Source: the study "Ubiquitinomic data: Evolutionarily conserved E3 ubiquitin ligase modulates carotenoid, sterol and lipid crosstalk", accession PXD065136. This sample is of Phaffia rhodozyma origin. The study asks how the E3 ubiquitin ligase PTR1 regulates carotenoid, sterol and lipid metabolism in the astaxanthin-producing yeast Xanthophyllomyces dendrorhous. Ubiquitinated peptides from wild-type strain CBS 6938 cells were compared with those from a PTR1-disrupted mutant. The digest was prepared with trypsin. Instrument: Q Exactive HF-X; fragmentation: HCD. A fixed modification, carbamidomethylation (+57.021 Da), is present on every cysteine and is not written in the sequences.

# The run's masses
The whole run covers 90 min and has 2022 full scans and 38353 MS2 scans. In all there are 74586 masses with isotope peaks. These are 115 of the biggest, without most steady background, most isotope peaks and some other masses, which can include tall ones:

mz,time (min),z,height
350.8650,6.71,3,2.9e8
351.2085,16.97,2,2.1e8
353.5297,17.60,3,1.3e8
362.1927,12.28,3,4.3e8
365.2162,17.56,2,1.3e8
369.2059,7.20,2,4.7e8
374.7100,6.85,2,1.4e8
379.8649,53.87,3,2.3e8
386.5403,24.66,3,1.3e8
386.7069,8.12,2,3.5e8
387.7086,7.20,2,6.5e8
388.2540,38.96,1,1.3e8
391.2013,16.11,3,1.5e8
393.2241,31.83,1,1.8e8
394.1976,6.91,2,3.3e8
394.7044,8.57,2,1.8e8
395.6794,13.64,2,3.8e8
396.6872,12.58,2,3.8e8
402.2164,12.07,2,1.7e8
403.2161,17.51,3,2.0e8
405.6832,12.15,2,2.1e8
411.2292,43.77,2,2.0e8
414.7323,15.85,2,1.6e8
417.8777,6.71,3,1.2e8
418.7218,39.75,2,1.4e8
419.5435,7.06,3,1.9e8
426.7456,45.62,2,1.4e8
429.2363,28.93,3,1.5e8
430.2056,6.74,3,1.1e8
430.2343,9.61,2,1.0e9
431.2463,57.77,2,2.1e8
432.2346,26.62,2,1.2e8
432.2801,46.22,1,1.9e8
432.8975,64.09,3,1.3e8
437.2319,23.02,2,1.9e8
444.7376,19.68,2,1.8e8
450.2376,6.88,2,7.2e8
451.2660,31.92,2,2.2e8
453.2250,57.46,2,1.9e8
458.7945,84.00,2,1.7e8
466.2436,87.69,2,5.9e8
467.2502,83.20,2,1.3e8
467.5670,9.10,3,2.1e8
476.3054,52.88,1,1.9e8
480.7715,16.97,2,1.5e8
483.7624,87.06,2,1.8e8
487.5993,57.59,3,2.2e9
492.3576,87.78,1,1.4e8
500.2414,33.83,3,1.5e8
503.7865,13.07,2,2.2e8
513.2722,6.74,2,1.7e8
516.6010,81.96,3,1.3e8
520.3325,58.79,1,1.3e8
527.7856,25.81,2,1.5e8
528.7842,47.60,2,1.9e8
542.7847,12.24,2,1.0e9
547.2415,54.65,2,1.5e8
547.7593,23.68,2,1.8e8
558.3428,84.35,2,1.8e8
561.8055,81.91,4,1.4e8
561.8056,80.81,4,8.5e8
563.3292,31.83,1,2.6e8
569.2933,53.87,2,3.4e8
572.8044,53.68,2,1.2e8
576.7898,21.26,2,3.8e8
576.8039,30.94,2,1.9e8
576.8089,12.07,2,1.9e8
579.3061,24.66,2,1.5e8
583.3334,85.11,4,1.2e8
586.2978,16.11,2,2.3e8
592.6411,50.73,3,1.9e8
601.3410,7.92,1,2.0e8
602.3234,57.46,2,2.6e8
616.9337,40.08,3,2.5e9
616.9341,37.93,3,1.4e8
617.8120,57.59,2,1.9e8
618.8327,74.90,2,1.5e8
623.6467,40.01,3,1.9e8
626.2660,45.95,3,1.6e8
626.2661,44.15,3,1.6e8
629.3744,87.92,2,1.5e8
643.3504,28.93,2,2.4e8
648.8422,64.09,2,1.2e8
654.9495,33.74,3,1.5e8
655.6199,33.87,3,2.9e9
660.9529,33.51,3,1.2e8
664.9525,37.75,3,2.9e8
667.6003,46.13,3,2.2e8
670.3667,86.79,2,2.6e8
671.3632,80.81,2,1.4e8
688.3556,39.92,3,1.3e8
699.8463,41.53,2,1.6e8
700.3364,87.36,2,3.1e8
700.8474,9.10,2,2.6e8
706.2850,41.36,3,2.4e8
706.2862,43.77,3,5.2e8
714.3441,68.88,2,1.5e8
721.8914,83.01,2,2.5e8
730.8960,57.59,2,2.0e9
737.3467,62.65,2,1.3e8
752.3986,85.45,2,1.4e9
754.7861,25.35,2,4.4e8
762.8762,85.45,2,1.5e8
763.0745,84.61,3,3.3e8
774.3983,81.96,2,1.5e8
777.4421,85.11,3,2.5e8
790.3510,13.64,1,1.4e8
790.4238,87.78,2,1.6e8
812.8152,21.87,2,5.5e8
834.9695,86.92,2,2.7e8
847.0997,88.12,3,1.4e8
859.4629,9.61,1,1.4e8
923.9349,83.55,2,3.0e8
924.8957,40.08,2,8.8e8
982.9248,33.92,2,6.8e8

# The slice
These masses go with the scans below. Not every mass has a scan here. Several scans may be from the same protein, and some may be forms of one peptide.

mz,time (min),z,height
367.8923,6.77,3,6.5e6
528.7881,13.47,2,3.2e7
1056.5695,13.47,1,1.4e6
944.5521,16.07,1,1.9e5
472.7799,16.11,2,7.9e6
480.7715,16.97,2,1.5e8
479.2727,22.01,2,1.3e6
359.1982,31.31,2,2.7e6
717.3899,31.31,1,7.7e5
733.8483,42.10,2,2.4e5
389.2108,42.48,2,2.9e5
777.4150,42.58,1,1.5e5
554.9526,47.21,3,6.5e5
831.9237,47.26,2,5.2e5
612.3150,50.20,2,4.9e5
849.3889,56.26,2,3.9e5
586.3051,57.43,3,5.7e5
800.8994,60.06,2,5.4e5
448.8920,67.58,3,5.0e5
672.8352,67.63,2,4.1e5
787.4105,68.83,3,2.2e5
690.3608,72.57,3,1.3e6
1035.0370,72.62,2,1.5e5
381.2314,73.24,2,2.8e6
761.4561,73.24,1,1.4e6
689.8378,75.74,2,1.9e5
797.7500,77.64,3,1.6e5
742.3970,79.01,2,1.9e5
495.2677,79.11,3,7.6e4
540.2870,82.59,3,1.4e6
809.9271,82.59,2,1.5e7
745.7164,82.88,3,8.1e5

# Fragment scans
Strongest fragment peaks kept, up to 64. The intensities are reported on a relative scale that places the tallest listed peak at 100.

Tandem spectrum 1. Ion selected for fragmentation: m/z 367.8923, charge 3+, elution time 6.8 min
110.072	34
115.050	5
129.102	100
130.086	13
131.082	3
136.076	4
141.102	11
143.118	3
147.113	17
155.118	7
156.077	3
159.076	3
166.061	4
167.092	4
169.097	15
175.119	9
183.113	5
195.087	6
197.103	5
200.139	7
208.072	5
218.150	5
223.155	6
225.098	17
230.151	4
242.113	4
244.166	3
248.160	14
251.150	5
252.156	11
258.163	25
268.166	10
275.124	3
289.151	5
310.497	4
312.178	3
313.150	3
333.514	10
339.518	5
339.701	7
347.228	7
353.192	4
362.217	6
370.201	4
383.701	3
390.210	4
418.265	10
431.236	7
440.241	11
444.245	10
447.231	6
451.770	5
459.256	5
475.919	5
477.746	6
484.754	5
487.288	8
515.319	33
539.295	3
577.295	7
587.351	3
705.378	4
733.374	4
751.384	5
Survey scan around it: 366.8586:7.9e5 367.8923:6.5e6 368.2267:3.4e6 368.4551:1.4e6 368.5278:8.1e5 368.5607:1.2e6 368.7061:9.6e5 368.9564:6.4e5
Suggested sequence: KASTAKPAVTK
Posterior probability: 99%
Peak labels:
129.102: y1-H2O
130.086: y1-NH3
147.113: y1
183.113: b2-NH3
200.139: b2
230.151: y2-H2O
248.160: y2
258.163: y5 2+
268.166: int. PAV
347.228: y3
362.217: parent-NH3 3+
418.265: y4
451.770: y9 2+
459.256: b5
487.288: y10 2+
515.319: y5
587.351: b6

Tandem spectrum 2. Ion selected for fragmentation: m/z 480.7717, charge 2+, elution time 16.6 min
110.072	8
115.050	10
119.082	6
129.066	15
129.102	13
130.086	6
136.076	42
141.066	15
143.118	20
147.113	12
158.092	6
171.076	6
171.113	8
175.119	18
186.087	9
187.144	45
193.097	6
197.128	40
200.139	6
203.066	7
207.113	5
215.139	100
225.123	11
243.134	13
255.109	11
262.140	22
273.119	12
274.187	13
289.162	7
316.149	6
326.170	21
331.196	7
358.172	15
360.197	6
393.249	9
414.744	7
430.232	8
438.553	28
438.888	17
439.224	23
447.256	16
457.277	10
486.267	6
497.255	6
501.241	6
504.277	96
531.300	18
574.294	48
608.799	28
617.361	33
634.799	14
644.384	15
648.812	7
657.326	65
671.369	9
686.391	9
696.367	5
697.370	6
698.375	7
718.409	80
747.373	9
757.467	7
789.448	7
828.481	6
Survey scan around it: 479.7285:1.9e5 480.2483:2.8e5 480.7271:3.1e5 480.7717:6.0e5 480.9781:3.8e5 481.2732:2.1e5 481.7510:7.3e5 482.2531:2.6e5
Suggested sequence: SDLLK[GG]NR with an M+1 precursor
Posterior probability: 60%
Peak labels:
158.092: y1-NH3
175.119: y1
203.066: b2
289.162: y2
316.149: b3
531.300: y3
644.384: y4
671.369: b5
757.467: y5

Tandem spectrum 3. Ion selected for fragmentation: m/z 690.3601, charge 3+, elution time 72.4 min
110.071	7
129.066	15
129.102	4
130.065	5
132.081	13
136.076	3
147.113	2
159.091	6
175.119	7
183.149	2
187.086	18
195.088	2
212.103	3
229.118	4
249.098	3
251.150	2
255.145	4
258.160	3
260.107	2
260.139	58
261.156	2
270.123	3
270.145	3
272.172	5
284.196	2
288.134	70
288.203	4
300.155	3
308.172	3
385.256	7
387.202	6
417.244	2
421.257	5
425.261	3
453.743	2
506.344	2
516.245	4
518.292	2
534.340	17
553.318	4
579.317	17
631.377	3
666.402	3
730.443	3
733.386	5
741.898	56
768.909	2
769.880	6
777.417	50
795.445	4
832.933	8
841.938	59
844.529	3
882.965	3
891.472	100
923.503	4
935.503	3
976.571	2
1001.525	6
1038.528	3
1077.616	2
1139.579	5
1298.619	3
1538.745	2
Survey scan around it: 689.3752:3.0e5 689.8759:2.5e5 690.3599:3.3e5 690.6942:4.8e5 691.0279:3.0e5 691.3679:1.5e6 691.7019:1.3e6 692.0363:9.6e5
Suggested sequence: TWVEAPLDRPSTTTEIPR
Posterior probability: 99%
Peak labels:
159.091: imm(W)
175.119: y1
229.118: int. VE
255.145: y2-NH3
260.139: a2
270.123: b2-H2O
272.172: y2
288.134: b2
300.155: int. VEA
385.256: y3
387.202: b3
516.245: b4
579.317: y10 2+
733.386: y13-NH3 2+
741.898: y13 2+
768.909: y14-NH3 2+
769.880: b14-NH3 2+
777.417: y14 2+
832.933: y15-H2O 2+
841.938: y15 2+
882.965: y16-NH3 2+
891.472: y16 2+
1001.525: y9
1538.745: b14-NH3
Looks chimeric with: GGTSTMLVLTGVNK (2+, m/z 689.37): y1 147.113, y2 261.156, y4 417.244, y5 518.292, y6 631.377, y7 730.443

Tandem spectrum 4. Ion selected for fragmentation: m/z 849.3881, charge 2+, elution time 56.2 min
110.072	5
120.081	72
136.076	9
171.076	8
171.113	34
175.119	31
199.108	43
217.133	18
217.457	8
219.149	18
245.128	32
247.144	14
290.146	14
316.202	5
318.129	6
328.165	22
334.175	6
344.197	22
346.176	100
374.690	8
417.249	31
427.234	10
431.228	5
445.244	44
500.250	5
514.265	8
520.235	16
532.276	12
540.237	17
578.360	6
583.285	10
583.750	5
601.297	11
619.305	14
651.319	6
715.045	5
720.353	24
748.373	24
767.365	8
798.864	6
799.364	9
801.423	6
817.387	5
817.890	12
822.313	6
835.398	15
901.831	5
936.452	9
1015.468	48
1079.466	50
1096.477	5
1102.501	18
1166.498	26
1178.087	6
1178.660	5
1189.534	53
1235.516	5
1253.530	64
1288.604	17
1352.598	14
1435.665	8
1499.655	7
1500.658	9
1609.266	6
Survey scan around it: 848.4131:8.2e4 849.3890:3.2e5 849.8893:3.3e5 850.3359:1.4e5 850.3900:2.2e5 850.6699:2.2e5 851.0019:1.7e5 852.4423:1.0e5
Suggested sequence: TPFVSSPM[Oxidation]DTVTEDR
Posterior probability: 99%
Peak labels:
120.081: imm(F)
171.113: a2
175.119: y1
199.108: b2
217.133: int. PF-CO
219.149: int. FV-CO
245.128: int. PF
247.144: int. FV
290.146: y2
328.165: b3-H2O
334.175: int. FVS
344.197: int. PFV
346.176: b3
417.249: a4
427.234: b4-H2O
431.228: int. PFVS
445.244: b4
514.265: b5-H2O
520.235: y4
532.276: b5
540.237: y9 2+
583.750: y10 2+
601.297: b6-H2O
619.305: b6
720.353: y6
798.864: y14 2+
799.364: y14 2+ isotope
817.387: parent-CH4SO 2+
1015.468: y9-CH4SO
1079.466: b10
1102.501: y10-CH4SO
1166.498: y10
1189.534: y11-CH4SO
1235.516: y11-H2O
1253.530: y11
1288.604: y12-CH4SO
1352.598: y12
1435.665: y13-CH4SO
1499.655: y13
1500.658: y13 isotope

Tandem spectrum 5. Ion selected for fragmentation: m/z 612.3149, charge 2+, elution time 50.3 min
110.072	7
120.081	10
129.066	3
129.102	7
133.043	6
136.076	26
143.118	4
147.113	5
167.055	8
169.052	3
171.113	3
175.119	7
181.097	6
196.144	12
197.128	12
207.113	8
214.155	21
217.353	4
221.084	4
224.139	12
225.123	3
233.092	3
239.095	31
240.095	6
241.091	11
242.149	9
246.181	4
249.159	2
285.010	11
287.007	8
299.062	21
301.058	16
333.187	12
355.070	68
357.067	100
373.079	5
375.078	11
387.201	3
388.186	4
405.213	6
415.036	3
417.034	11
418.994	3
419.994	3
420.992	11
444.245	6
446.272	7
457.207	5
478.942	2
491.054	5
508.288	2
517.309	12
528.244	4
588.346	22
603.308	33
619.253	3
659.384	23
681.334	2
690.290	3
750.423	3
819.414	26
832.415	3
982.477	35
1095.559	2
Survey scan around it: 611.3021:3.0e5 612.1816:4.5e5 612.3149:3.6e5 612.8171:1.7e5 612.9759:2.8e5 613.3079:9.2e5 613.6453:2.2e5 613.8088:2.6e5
Suggested sequence: QLYCAAAIGTR
Posterior probability: 99%
Peak labels:
133.043: imm(C(cam))
136.076: imm(Y)
175.119: y1
214.155: a2
224.139: b2-H2O
225.123: b2-NH3
242.149: b2
333.187: y3
387.201: b3-H2O
388.186: b3-NH3
405.213: b3
446.272: y4
517.309: y5
588.346: y6
603.308: parent-H2O 2+
619.253: b5-NH3
659.384: y7
690.290: b6-NH3
819.414: y8
982.477: y9
1095.559: y10

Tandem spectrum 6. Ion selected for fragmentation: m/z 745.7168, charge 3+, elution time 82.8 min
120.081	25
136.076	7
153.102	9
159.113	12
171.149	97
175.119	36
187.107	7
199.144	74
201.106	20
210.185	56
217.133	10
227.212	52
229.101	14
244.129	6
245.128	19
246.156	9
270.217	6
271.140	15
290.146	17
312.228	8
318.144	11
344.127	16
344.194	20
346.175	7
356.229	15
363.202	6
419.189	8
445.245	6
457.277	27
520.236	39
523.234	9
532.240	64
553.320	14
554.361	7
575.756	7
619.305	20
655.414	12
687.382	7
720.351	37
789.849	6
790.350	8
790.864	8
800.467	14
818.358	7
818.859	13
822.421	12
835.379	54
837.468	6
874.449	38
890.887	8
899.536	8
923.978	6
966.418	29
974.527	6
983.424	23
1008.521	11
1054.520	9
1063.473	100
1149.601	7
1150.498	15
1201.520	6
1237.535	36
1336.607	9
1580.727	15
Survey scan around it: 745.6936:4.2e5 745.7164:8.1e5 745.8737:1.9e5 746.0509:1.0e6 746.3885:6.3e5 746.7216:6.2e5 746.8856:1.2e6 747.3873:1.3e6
Compared with scan 4, this peptide measures about 537.37 Da heavier. The peaks in common include that scan's y1, y2, y4 and y6.
Suggested sequence: VVLK[GG]TPFVSSPMDTVTEDR
Posterior probability: 99%
Peak labels:
120.081: imm(F)
159.113: int. VS-CO
171.149: a2
175.119: y1
187.107: int. VS
199.144: b2
201.106: int. PM-CO
217.133: int. PF-CO
229.101: int. PM
245.128: int. PF
290.146: y2
312.228: b3
344.127: int. PMD
344.194: int. K[GG]T
346.175: int. TPF
356.229: int. LK[GG]
419.189: y3
445.245: int. TPFV
457.277: int. LK[GG]T
520.236: y4
523.234: y9-H2O 2+
532.240: y9 2+
554.361: b4
575.756: y10 2+
619.305: y5
655.414: b5
720.351: y6
790.864: y14 2+
818.358: y7-NH3
835.379: y7
899.536: b7
966.418: y8
1063.473: y9
1150.498: y10
1237.535: y11
1336.607: y12
1580.727: y14

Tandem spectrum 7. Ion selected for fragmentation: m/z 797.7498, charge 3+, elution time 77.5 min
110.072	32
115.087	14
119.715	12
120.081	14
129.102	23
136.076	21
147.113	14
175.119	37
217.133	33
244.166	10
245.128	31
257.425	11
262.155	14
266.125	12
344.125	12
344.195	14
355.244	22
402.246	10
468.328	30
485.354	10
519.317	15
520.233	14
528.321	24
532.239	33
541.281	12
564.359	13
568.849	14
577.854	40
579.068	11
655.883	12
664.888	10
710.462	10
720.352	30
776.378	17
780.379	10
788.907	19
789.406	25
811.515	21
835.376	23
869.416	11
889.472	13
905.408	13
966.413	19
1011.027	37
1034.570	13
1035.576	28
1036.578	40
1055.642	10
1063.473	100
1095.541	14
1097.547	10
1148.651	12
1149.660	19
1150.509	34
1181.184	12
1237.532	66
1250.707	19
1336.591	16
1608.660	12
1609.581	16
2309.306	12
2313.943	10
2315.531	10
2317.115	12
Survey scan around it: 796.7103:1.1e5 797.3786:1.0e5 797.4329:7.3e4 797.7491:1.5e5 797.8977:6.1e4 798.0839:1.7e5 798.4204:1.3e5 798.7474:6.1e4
Against scan 6, the neutral mass is about 156.10 Da heavier. The peaks in common include scan 6's y6, y7, y8, y9, y9 2+, y10, y11 and y12. Moved by the same mass: scan 6's b2 to 355.244 (b3 here), b3 to 468.328 (b4 here), b4 to 710.462 (b5 here), b5 to 811.515 (b6 here), b7 to 1055.642 (b8 here).
Suggested sequence: RVVLK[GG]TPFVSSPMDTVTEDR
Posterior probability: 99%
Peak labels:
120.081: b2-NH3 2+
175.119: y1
217.133: int. PF-CO
245.128: int. PF
344.125: int. PMD
344.195: int. K[GG]T
355.244: b3
468.328: b4
519.317: b8-H2O 2+
520.233: y4
528.321: b8 2+
532.239: y9 2+
568.849: b9-H2O 2+
577.854: b9 2+
655.883: b11-H2O 2+
664.888: b11 2+
710.462: b5
720.352: y6
811.515: b6
835.376: y7
966.413: y8
1055.642: b8
1063.473: y9
1150.509: y10
1237.532: y11
1336.591: y12

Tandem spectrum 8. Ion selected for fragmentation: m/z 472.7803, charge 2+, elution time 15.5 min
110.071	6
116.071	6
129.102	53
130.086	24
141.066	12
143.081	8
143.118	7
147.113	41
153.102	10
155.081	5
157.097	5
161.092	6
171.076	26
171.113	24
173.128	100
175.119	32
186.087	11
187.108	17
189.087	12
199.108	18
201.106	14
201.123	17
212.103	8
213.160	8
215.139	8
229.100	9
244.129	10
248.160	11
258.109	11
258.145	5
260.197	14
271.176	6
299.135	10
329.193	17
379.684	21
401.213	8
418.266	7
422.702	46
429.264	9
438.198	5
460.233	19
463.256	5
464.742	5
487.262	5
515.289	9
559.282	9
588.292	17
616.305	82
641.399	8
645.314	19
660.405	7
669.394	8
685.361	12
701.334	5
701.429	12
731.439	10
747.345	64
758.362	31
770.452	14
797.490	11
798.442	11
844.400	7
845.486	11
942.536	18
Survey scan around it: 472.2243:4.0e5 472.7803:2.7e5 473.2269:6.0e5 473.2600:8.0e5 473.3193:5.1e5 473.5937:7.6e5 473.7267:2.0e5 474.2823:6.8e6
Suggested sequence: SGVSRPTIK
Posterior probability: 90%
Peak labels:
129.102: y1-H2O
130.086: y1-NH3
147.113: y1
244.129: b3
260.197: y2
429.264: y8 2+
487.262: b5
685.361: b7
701.429: y6
770.452: a8
798.442: b8
Looks chimeric with: TPMGGTPER (2+, m/z 473.23): y1 175.119, b2 199.108, y3 401.213, y5 559.282, y6 616.305, y7 747.345, y8 844.400

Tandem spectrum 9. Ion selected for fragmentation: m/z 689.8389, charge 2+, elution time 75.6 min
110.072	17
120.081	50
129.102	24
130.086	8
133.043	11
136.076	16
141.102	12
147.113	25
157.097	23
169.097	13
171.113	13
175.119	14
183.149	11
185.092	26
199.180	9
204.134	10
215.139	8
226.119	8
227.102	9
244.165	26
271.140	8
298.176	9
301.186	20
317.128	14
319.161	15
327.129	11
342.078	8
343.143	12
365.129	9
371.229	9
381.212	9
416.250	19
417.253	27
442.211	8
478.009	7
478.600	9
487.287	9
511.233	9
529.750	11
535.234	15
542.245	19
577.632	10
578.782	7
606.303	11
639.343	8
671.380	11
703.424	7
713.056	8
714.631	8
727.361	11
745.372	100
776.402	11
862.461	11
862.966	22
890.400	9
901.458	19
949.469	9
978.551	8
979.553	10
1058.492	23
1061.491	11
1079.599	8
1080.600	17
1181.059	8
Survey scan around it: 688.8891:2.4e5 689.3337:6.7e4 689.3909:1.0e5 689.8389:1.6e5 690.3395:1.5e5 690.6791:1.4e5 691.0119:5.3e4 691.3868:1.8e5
Suggested sequence: LGFCGVPITDN[Deamidated]GK
Posterior probability: 99%
Peak labels:
120.081: imm(F)
129.102: y1-H2O
130.086: y1-NH3
133.043: imm(C(cam))
147.113: y1
171.113: b2
204.134: y2
317.128: int. CGV
319.161: y3
365.129: int. GFC
535.234: b5
542.245: int. PITDN[Deamidated]
727.361: y7-H2O
745.372: y7
901.458: y9
1061.491: y10

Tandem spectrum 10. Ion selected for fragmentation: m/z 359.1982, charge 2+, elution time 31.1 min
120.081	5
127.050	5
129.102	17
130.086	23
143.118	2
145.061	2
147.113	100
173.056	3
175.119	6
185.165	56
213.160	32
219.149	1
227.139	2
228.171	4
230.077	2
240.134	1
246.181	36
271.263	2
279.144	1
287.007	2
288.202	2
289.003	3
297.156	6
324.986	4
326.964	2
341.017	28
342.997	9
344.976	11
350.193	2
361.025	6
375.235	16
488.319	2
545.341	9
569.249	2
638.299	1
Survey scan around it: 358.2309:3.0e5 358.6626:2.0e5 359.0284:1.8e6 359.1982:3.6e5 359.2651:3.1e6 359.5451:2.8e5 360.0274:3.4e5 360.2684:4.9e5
Suggested sequence: GDGLSLR
Posterior probability: 90%
Peak labels:
145.061: a2
173.056: b2
175.119: y1
230.077: b3
288.202: y2
350.193: parent-H2O 2+
375.235: y3
488.319: y4
545.341: y5

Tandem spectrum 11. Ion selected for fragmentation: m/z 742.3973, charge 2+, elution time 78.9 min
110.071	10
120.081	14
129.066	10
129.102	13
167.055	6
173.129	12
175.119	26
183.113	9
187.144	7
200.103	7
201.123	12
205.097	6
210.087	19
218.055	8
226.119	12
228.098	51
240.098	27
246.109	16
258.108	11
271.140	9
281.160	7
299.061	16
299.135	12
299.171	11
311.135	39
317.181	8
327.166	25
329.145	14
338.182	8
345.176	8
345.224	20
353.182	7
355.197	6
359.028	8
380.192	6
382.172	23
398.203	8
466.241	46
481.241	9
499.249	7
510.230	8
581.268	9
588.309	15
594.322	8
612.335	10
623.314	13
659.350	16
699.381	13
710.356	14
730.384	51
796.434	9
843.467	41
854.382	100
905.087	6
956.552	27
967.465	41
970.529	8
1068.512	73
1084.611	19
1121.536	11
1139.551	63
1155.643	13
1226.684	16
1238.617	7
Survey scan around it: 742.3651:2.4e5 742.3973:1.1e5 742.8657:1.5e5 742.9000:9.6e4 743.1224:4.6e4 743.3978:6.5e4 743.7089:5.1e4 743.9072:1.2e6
Suggested sequence: EQAAQLIAAGADGLR
Posterior probability: 99%
Peak labels:
175.119: y1
200.103: int. AAG
240.098: b2-H2O
258.108: b2
271.140: int. QAA
311.135: b3-H2O
329.145: b3
345.224: y3
382.172: b4-H2O
510.230: b5-H2O
588.309: y6
623.314: b6-H2O
659.350: y7
730.384: y8
843.467: y9
956.552: y10
1084.611: y11
1155.643: y12
1226.684: y13
Looks chimeric with: GSTVATILCDGAYR (2+, m/z 742.36): b3 246.109, y2 338.182, b4 345.176, y4 466.241, y5 581.268, y7 854.382, y8 967.465, y9 1068.512, y10 1139.551, y11 1238.617

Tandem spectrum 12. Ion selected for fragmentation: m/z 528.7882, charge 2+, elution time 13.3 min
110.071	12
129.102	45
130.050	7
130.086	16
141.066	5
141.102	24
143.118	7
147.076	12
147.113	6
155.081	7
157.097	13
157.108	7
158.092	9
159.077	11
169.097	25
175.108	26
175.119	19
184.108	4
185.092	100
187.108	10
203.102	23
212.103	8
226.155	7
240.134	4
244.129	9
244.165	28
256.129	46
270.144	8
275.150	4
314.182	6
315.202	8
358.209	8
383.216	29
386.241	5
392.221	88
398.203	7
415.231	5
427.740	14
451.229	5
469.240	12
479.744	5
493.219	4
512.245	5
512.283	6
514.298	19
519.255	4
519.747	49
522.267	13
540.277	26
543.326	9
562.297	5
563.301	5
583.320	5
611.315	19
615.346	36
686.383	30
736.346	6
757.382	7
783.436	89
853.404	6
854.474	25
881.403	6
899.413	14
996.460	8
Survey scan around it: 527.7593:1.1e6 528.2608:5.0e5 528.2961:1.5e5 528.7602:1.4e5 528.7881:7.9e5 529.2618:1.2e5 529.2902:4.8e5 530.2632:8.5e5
Suggested sequence: TTAPATGAAAPK
Posterior probability: 99%
Peak labels:
129.102: y1-H2O
130.086: y1-NH3
141.066: int. TG-H2O
141.102: int. AP-CO
147.113: y1
159.077: int. TG
169.097: int. AP
175.108: a2
185.092: b2-H2O
203.102: b2
226.155: y2-H2O
240.134: int. APA
244.165: y2
256.129: b3-H2O
270.144: int. TAP
315.202: y3
383.216: y9-H2O 2+
386.241: y4
392.221: y9 2+
398.203: int. PATGA
427.740: y10 2+
469.240: int. PATGAA
514.298: y6
615.346: y7
686.383: y8
783.436: y9
854.474: y10

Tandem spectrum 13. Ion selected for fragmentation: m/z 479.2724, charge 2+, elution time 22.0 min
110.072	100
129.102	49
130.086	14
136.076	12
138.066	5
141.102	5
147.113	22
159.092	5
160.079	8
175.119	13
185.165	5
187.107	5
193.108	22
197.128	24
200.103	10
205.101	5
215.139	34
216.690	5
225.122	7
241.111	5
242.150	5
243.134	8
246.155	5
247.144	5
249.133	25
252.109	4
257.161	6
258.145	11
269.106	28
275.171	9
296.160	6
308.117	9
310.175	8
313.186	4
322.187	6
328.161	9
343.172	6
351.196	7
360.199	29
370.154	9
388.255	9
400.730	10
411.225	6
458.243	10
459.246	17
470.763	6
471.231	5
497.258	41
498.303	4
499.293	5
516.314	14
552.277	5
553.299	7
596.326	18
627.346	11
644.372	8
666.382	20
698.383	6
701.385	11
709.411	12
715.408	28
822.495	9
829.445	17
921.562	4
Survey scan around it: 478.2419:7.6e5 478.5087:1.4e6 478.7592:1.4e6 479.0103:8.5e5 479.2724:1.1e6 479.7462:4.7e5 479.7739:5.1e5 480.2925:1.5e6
Suggested sequence: KYLAATYK
Posterior probability: 90%
Peak labels:
129.102: y1-H2O
130.086: y1-NH3
136.076: imm(Y)
147.113: y1
310.175: y2
411.225: y3
470.763: parent-NH3 2+
553.299: y5
666.382: y6
829.445: y7
Looks chimeric with: ELAQQIQK (2+, m/z 479.27): b2 243.134, y2 275.171, y3 388.255, y4 516.314, y5 644.372, y6 715.408

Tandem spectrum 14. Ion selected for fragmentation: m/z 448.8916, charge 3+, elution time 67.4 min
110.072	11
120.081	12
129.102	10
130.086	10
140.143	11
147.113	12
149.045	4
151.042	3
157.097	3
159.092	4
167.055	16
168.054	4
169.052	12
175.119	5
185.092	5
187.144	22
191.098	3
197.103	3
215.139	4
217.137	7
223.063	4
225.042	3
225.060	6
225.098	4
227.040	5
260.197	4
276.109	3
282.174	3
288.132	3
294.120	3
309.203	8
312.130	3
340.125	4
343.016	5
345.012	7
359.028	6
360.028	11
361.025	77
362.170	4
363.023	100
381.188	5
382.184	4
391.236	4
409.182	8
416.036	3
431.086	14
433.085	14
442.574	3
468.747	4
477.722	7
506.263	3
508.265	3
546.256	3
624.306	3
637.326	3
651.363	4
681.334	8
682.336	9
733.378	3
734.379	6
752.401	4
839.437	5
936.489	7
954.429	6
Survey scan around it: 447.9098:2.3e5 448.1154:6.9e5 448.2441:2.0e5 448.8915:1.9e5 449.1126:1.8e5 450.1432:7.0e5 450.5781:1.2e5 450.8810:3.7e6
Suggested sequence: PSSHPSFVDMIK
Posterior probability: 99%
Peak labels:
110.072: imm(H)
120.081: imm(F)
129.102: y1-H2O
130.086: y1-NH3
147.113: y1
157.097: a2
185.092: b2
260.197: y2
288.132: b6-H2O 2+
294.120: int. SSH-H2O
312.130: int. SSH
362.170: int. FVD
381.188: a4
391.236: y3
409.182: b4
468.747: y8 2+
477.722: b9 2+
506.263: y4
546.256: int. PSFVD
624.306: y11 2+
752.401: y6
839.437: y7
936.489: y8
954.429: b9

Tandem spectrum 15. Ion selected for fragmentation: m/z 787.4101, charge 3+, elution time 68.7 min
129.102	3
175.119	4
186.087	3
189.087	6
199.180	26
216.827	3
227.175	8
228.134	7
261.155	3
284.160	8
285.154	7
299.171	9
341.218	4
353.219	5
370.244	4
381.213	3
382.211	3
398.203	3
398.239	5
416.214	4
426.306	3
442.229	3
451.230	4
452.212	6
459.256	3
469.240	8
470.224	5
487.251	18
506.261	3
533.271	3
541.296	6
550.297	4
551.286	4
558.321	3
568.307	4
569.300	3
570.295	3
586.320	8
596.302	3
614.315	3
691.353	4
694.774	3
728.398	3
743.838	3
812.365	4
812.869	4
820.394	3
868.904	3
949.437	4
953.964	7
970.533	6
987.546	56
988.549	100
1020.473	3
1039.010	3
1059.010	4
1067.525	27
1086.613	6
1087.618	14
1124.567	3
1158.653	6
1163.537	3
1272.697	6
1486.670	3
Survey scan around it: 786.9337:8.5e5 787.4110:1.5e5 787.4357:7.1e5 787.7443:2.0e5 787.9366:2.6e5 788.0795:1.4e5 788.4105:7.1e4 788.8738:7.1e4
Suggested sequence: LLGGLGIIHHNNTAEEQASMVR
Posterior probability: 99%
Peak labels:
175.119: y1
199.180: a2
227.175: b2
228.134: int. LGG
285.154: int. GGLG
341.218: b4
691.353: y6
743.838: y13 2+
812.365: y14 2+
812.869: y14 2+ isotope
820.394: y7
868.904: y15 2+
949.437: y8
953.964: y17 2+
1020.473: y9
1039.010: y19 2+
1059.010: y20-NH3 2+
1067.525: y20 2+
1486.670: y13

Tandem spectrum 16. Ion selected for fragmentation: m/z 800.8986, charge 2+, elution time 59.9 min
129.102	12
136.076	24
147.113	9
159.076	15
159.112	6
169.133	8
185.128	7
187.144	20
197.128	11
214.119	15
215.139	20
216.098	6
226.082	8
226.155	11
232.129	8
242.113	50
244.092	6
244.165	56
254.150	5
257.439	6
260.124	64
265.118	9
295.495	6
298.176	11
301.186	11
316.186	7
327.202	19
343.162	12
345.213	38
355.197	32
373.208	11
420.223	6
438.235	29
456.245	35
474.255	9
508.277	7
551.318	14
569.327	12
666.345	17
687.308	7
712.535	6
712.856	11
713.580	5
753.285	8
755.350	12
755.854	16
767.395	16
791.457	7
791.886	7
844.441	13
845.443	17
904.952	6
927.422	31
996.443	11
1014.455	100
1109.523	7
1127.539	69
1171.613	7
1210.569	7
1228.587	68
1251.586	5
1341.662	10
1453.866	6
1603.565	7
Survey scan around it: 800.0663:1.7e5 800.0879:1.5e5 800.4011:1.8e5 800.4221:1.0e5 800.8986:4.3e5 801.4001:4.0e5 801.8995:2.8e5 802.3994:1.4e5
Suggested sequence: TGTLTLSCTGTYTPK
Posterior probability: 99%
Peak labels:
129.102: y1-H2O
136.076: imm(Y)
147.113: y1
159.076: b2
187.144: int. TL-CO
197.128: int. TL-H2O
215.139: int. TL
226.155: y2-H2O
232.129: a3
242.113: b3-H2O
244.165: y2
260.124: b3
265.118: int. TY
298.176: int. TLT-H2O
316.186: int. TLT
327.202: y3-H2O
345.213: y3
355.197: b4-H2O
373.208: b4
456.245: b5-H2O
474.255: b5
508.277: y4
569.327: b6-H2O
666.345: y6
712.856: y13-H2O 2+
767.395: y7
791.886: parent-H2O 2+
927.422: y8
996.443: y9-H2O
1014.455: y9
1109.523: y10-H2O
1127.539: y10
1210.569: y11-H2O
1228.587: y11
1341.662: y12

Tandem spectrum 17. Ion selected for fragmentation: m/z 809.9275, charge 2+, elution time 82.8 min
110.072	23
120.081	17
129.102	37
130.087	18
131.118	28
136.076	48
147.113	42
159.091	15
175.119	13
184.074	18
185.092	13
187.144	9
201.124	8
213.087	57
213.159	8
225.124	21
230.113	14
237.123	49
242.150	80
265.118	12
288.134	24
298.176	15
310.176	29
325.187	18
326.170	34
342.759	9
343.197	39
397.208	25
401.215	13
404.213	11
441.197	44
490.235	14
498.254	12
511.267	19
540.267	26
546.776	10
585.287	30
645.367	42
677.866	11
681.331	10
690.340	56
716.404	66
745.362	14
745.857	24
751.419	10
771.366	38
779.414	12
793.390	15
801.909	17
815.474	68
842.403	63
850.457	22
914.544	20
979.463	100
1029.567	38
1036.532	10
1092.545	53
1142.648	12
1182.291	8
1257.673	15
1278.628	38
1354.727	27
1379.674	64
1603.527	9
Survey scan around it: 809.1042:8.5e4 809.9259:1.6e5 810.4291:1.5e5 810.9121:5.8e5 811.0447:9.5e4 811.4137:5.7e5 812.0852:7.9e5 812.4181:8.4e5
Suggested sequence: TYPDIDVVAGNVVTR
Posterior probability: 99%
Peak labels:
136.076: imm(Y)
175.119: y1
237.123: a2
265.118: b2
326.170: int. PDI
441.197: int. PDID
540.267: int. PDIDV
645.367: y6
677.866: y13 2+
716.404: y7
815.474: y8
914.544: y9
1029.567: y10
1142.648: y11
1257.673: y12
1354.727: y13

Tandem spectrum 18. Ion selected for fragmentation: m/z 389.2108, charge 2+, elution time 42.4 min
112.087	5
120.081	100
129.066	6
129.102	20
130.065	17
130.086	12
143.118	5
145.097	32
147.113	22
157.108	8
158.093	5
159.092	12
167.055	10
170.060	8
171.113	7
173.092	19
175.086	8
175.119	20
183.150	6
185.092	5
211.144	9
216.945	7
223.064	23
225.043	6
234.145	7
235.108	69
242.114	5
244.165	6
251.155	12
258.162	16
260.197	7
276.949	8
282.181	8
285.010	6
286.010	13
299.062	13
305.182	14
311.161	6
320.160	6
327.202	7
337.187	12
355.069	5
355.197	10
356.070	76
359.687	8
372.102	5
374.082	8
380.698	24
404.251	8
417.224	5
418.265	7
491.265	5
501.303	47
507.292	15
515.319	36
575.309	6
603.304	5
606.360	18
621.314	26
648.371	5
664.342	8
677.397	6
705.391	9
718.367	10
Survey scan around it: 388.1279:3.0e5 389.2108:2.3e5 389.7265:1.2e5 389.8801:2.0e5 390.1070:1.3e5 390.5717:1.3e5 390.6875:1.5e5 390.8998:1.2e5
Suggested sequence: DFPLASK
Posterior probability: 90%
Peak labels:
120.081: imm(F)
129.102: y1-H2O
130.086: y1-NH3
147.113: y1
234.145: y2
235.108: a2
258.162: y5 2+
282.181: int. PLA
305.182: y3
380.698: parent-NH3 2+
418.265: y4
515.319: y5

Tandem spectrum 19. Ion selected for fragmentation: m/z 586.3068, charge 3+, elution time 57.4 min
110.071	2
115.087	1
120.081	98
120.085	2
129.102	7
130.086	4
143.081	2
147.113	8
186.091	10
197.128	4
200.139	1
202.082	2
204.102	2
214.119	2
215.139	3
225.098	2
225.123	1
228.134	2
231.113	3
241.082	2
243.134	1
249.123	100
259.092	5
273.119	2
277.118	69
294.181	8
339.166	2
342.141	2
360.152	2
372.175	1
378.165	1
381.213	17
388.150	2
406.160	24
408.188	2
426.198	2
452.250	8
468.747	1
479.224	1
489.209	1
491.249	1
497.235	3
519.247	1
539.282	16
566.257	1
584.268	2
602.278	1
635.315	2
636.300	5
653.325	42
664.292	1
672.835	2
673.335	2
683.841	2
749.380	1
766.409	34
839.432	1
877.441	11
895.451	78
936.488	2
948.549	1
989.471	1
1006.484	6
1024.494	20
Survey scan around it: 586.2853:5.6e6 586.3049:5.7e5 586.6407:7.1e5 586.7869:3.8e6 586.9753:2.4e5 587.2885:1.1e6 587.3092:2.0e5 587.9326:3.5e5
Against scan 14, the neutral mass is about 412.25 Da heavier. Recurring here: scan 14's y1, y7, y8 and y8 2+. Shifted by that mass, divided by the ion's charge: scan 14's b9 2+ to 683.841 (b14 2+ here).
Suggested sequence: AAAAKPSSHPSFVDMIK
Posterior probability: 90%
Peak labels:
110.071: imm(H)
115.087: a2
120.081: imm(F)
129.102: y1-H2O
130.086: y1-NH3
143.081: b2
147.113: y1
214.119: b3
468.747: y8 2+
672.835: y12 2+
673.335: y12 2+ isotope
683.841: b14 2+
839.432: y7
936.488: y8
Looks chimeric with: FEEINSASFK (2+, m/z 586.29): b2 277.118, y2 294.181, y3 381.213, b3 406.160, y4 452.250, b4 519.247, y5 539.282, y6 653.325, y7 766.409, y8 895.451, y9 1024.494

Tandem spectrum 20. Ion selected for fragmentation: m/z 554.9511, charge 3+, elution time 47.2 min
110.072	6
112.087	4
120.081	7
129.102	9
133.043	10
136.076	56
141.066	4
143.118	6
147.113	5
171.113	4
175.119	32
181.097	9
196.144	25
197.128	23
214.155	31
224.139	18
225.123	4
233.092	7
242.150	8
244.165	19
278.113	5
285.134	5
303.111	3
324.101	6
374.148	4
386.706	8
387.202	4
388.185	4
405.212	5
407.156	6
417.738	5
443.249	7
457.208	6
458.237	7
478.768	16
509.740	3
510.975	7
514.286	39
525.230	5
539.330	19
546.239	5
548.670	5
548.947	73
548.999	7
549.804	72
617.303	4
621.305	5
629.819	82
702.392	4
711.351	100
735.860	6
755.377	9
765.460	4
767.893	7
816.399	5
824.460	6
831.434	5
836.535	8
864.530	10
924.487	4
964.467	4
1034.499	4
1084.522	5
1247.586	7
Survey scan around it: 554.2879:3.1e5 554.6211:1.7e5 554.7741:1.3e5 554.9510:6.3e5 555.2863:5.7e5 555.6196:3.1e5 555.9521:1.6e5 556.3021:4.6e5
Compared with scan 5, the neutral mass is about 439.22 Da heavier. Recurring here: scan 5's b2, b3 and y1.
Suggested sequence: QLYCAAAIGTRPADR
Posterior probability: 99%
Peak labels:
112.087: imm(R-NH3)
133.043: imm(C(cam))
136.076: imm(Y)
143.118: int. IG-CO
171.113: int. IG
175.119: y1
181.097: y3 2+
214.155: a2
224.139: b2-H2O
225.123: b2-NH3
242.150: b2
303.111: int. CAA
324.101: int. YC
374.148: int. CAAA
386.706: y7 2+
387.202: b3-H2O
388.185: b3-NH3
405.212: b3
443.249: y8 2+
458.237: y4
478.768: y9 2+
514.286: y10 2+
548.947: parent-H2O 3+
549.804: y11 2+
621.305: y12-NH3 2+
629.819: y12 2+
711.351: y13 2+
735.860: b14-H2O 2+
755.377: y7-NH3
767.893: y14 2+

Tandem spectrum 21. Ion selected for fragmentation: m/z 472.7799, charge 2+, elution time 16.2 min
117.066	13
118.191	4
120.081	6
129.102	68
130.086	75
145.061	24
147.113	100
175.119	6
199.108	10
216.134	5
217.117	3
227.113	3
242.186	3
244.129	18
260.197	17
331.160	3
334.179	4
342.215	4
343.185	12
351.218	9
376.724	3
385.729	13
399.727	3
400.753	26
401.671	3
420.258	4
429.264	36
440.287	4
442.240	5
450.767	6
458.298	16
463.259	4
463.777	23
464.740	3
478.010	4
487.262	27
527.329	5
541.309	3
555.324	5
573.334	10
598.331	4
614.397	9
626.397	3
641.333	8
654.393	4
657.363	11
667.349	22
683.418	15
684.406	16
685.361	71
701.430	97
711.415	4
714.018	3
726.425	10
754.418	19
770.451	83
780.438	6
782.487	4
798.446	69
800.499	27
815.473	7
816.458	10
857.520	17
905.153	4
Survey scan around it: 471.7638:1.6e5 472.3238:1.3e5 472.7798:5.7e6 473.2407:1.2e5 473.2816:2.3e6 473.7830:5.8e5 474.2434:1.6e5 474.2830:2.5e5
Same precursor as scan 8. The peaks in common include that scan's b3, b5, b7, b8, y1, y2, y6 and y8 2+.
Suggested sequence: SGVSRPTIK
Posterior probability: 99%
Peak labels:
117.066: a2
129.102: y1-H2O
130.086: y1-NH3
145.061: b2
147.113: y1
199.108: int. PT
216.134: a3
242.186: y2-H2O
244.129: b3
260.197: y2
331.160: b4
334.179: b7-H2O 2+
342.215: y6-H2O 2+
343.185: b7 2+
351.218: y6 2+
399.727: b8 2+
400.753: y7 2+
420.258: y8-H2O 2+
429.264: y8 2+
440.287: y4-H2O
442.240: int. SRPT
458.298: y4
463.777: parent-H2O 2+
487.262: b5
614.397: y5
657.363: a7
667.349: b7-H2O
683.418: y6-H2O
684.406: y6-NH3
685.361: b7
701.430: y6
770.451: a8
780.438: b8-H2O
782.487: y7-H2O
798.446: b8
800.499: y7
857.520: y8

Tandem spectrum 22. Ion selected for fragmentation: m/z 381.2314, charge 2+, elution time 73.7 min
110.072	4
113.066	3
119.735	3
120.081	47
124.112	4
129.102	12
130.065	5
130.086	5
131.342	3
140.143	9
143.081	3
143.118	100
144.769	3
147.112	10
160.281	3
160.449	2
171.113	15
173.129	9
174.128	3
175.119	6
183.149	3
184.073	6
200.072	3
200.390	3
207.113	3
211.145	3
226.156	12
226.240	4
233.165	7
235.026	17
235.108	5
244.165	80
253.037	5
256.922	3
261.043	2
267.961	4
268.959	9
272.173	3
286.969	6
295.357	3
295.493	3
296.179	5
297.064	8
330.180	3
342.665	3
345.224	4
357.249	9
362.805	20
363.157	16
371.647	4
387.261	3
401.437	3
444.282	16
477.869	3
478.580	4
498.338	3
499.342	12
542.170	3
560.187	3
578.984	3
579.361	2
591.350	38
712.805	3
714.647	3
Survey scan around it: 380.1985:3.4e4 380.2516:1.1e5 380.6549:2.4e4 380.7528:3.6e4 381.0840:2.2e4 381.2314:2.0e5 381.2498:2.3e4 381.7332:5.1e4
Suggested sequence: GIFSLPK
Posterior probability: 85%
Peak labels:
120.081: imm(F)
129.102: y1-H2O
130.086: y1-NH3
143.118: a2
147.112: y1
171.113: b2
183.149: int. LP-CO
207.113: int. FS-CO
211.145: int. LP
226.156: y2-H2O
235.108: int. FS
244.165: y2
296.179: y5 2+
357.249: y3
444.282: y4
591.350: y5

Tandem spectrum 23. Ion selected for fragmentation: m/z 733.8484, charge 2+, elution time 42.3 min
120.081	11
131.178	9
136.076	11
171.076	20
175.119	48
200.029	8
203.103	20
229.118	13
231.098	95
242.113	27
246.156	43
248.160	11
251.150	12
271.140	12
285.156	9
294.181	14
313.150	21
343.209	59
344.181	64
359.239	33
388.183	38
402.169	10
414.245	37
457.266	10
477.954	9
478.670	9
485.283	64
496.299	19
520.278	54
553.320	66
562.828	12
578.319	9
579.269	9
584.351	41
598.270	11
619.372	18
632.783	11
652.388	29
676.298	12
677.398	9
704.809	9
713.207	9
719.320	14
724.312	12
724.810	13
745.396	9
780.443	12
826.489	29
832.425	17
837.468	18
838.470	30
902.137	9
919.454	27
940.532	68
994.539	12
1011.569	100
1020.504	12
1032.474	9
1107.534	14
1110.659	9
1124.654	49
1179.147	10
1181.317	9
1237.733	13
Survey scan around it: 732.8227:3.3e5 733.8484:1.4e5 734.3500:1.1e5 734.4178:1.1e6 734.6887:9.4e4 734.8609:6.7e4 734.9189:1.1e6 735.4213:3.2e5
Suggested sequence: LDMSTSSNTGNLAR
Posterior probability: 90%
Peak labels:
175.119: y1
229.118: b2
246.156: y2
359.239: y3
745.396: y7
832.425: y8
919.454: y9
1020.504: y10
1107.534: y11

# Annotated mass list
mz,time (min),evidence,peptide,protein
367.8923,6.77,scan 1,KASTAKPAVTK,Histone H1 (A0A0F7SU87)
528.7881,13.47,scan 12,TTAPATGAAAPK,Histone H1 (A0A0F7SU87)
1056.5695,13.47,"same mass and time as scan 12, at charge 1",TTAPATGAAAPK,Histone H1 (A0A0F7SU87)
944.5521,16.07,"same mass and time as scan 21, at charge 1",SGVSRPTIK,Histone H1 (A0A0F7SU87)
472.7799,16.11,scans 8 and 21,SGVSRPTIK,Histone H1 (A0A0F7SU87)
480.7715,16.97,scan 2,SDLLK[GG]NR with an M+1 precursor (uncertain),"Inosine-5'-monophosphate dehydrogenase (A0A0F7SXB9), if the peptide is right"
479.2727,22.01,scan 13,KYLAATYK,Histone H1 (A0A0F7SU87)
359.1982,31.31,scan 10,GDGLSLR,Inosine-5'-monophosphate dehydrogenase (A0A0F7SXB9)
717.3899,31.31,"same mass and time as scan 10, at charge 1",GDGLSLR,Inosine-5'-monophosphate dehydrogenase (A0A0F7SXB9)
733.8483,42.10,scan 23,LDMSTSSNTGNLAR,Histone H1 (A0A0F7SU87)
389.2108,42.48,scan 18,DFPLASK,Inosine-5'-monophosphate dehydrogenase (A0A0F7SXB9)
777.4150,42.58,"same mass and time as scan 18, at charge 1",DFPLASK,Inosine-5'-monophosphate dehydrogenase (A0A0F7SXB9)
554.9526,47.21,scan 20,QLYCAAAIGTRPADR,Inosine-5'-monophosphate dehydrogenase (A0A0F7SXB9)
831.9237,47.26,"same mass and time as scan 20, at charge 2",QLYCAAAIGTRPADR,Inosine-5'-monophosphate dehydrogenase (A0A0F7SXB9)
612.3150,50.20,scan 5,QLYCAAAIGTR,Inosine-5'-monophosphate dehydrogenase (A0A0F7SXB9)
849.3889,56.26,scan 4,TPFVSSPM[Oxidation]DTVTEDR,Inosine-5'-monophosphate dehydrogenase (A0A0F7SXB9)
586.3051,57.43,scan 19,AAAAKPSSHPSFVDMIK,Histone H1 (A0A0F7SU87)
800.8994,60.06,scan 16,TGTLTLSCTGTYTPK,SO1590-like domain (A0A0F7STN3)
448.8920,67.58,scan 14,PSSHPSFVDMIK,Histone H1 (A0A0F7SU87)
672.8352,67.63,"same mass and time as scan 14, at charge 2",PSSHPSFVDMIK,Histone H1 (A0A0F7SU87)
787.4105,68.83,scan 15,LLGGLGIIHHNNTAEEQASMVR,Inosine-5'-monophosphate dehydrogenase (A0A0F7SXB9)
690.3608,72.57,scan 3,TWVEAPLDRPSTTTEIPR,SO1590-like domain (A0A0F7STN3)
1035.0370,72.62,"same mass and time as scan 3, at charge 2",TWVEAPLDRPSTTTEIPR,SO1590-like domain (A0A0F7STN3)
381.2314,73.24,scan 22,GIFSLPK,Histone H1 (A0A0F7SU87)
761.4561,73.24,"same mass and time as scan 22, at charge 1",GIFSLPK,Histone H1 (A0A0F7SU87)
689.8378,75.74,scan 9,LGFCGVPITDN[Deamidated]GK,Inosine-5'-monophosphate dehydrogenase (A0A0F7SXB9)
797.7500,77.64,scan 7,RVVLK[GG]TPFVSSPMDTVTEDR,Inosine-5'-monophosphate dehydrogenase (A0A0F7SXB9)
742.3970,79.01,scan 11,EQAAQLIAAGADGLR,Inosine-5'-monophosphate dehydrogenase (A0A0F7SXB9)
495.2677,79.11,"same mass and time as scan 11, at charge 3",EQAAQLIAAGADGLR,Inosine-5'-monophosphate dehydrogenase (A0A0F7SXB9)
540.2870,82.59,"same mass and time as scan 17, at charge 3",TYPDIDVVAGNVVTR,Inosine-5'-monophosphate dehydrogenase (A0A0F7SXB9)
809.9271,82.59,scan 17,TYPDIDVVAGNVVTR,Inosine-5'-monophosphate dehydrogenase (A0A0F7SXB9)
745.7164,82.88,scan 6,VVLK[GG]TPFVSSPMDTVTEDR,Inosine-5'-monophosphate dehydrogenase (A0A0F7SXB9)

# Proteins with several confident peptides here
- Scans 1, 8, 12, 13, 14, 19, 21, 22 and 23: 8 peptides of Histone H1 (A0A0F7SU87, Phaffia rhodozyma). These scans cover residues 7-18, 20-36, 48-78, 87-93 and 161-171 of its 220 residues.
- Scans 3 and 16: 2 peptides of SO1590-like domain (A0A0F7STN3, Phaffia rhodozyma). These scans cover residues 14-31 and 89-103 of its 165 residues.
- Scans 4, 5, 6, 7, 9, 10, 11, 15, 17, 18 and 20: 11 peptides of Inosine-5'-monophosphate dehydrogenase (A0A0F7SXB9, Phaffia rhodozyma). These scans cover residues 21-27, 66-85, 92-113, 145-157, 235-241, 247-261 and 297-326 of its 534 residues. Scan 2 may belong here too.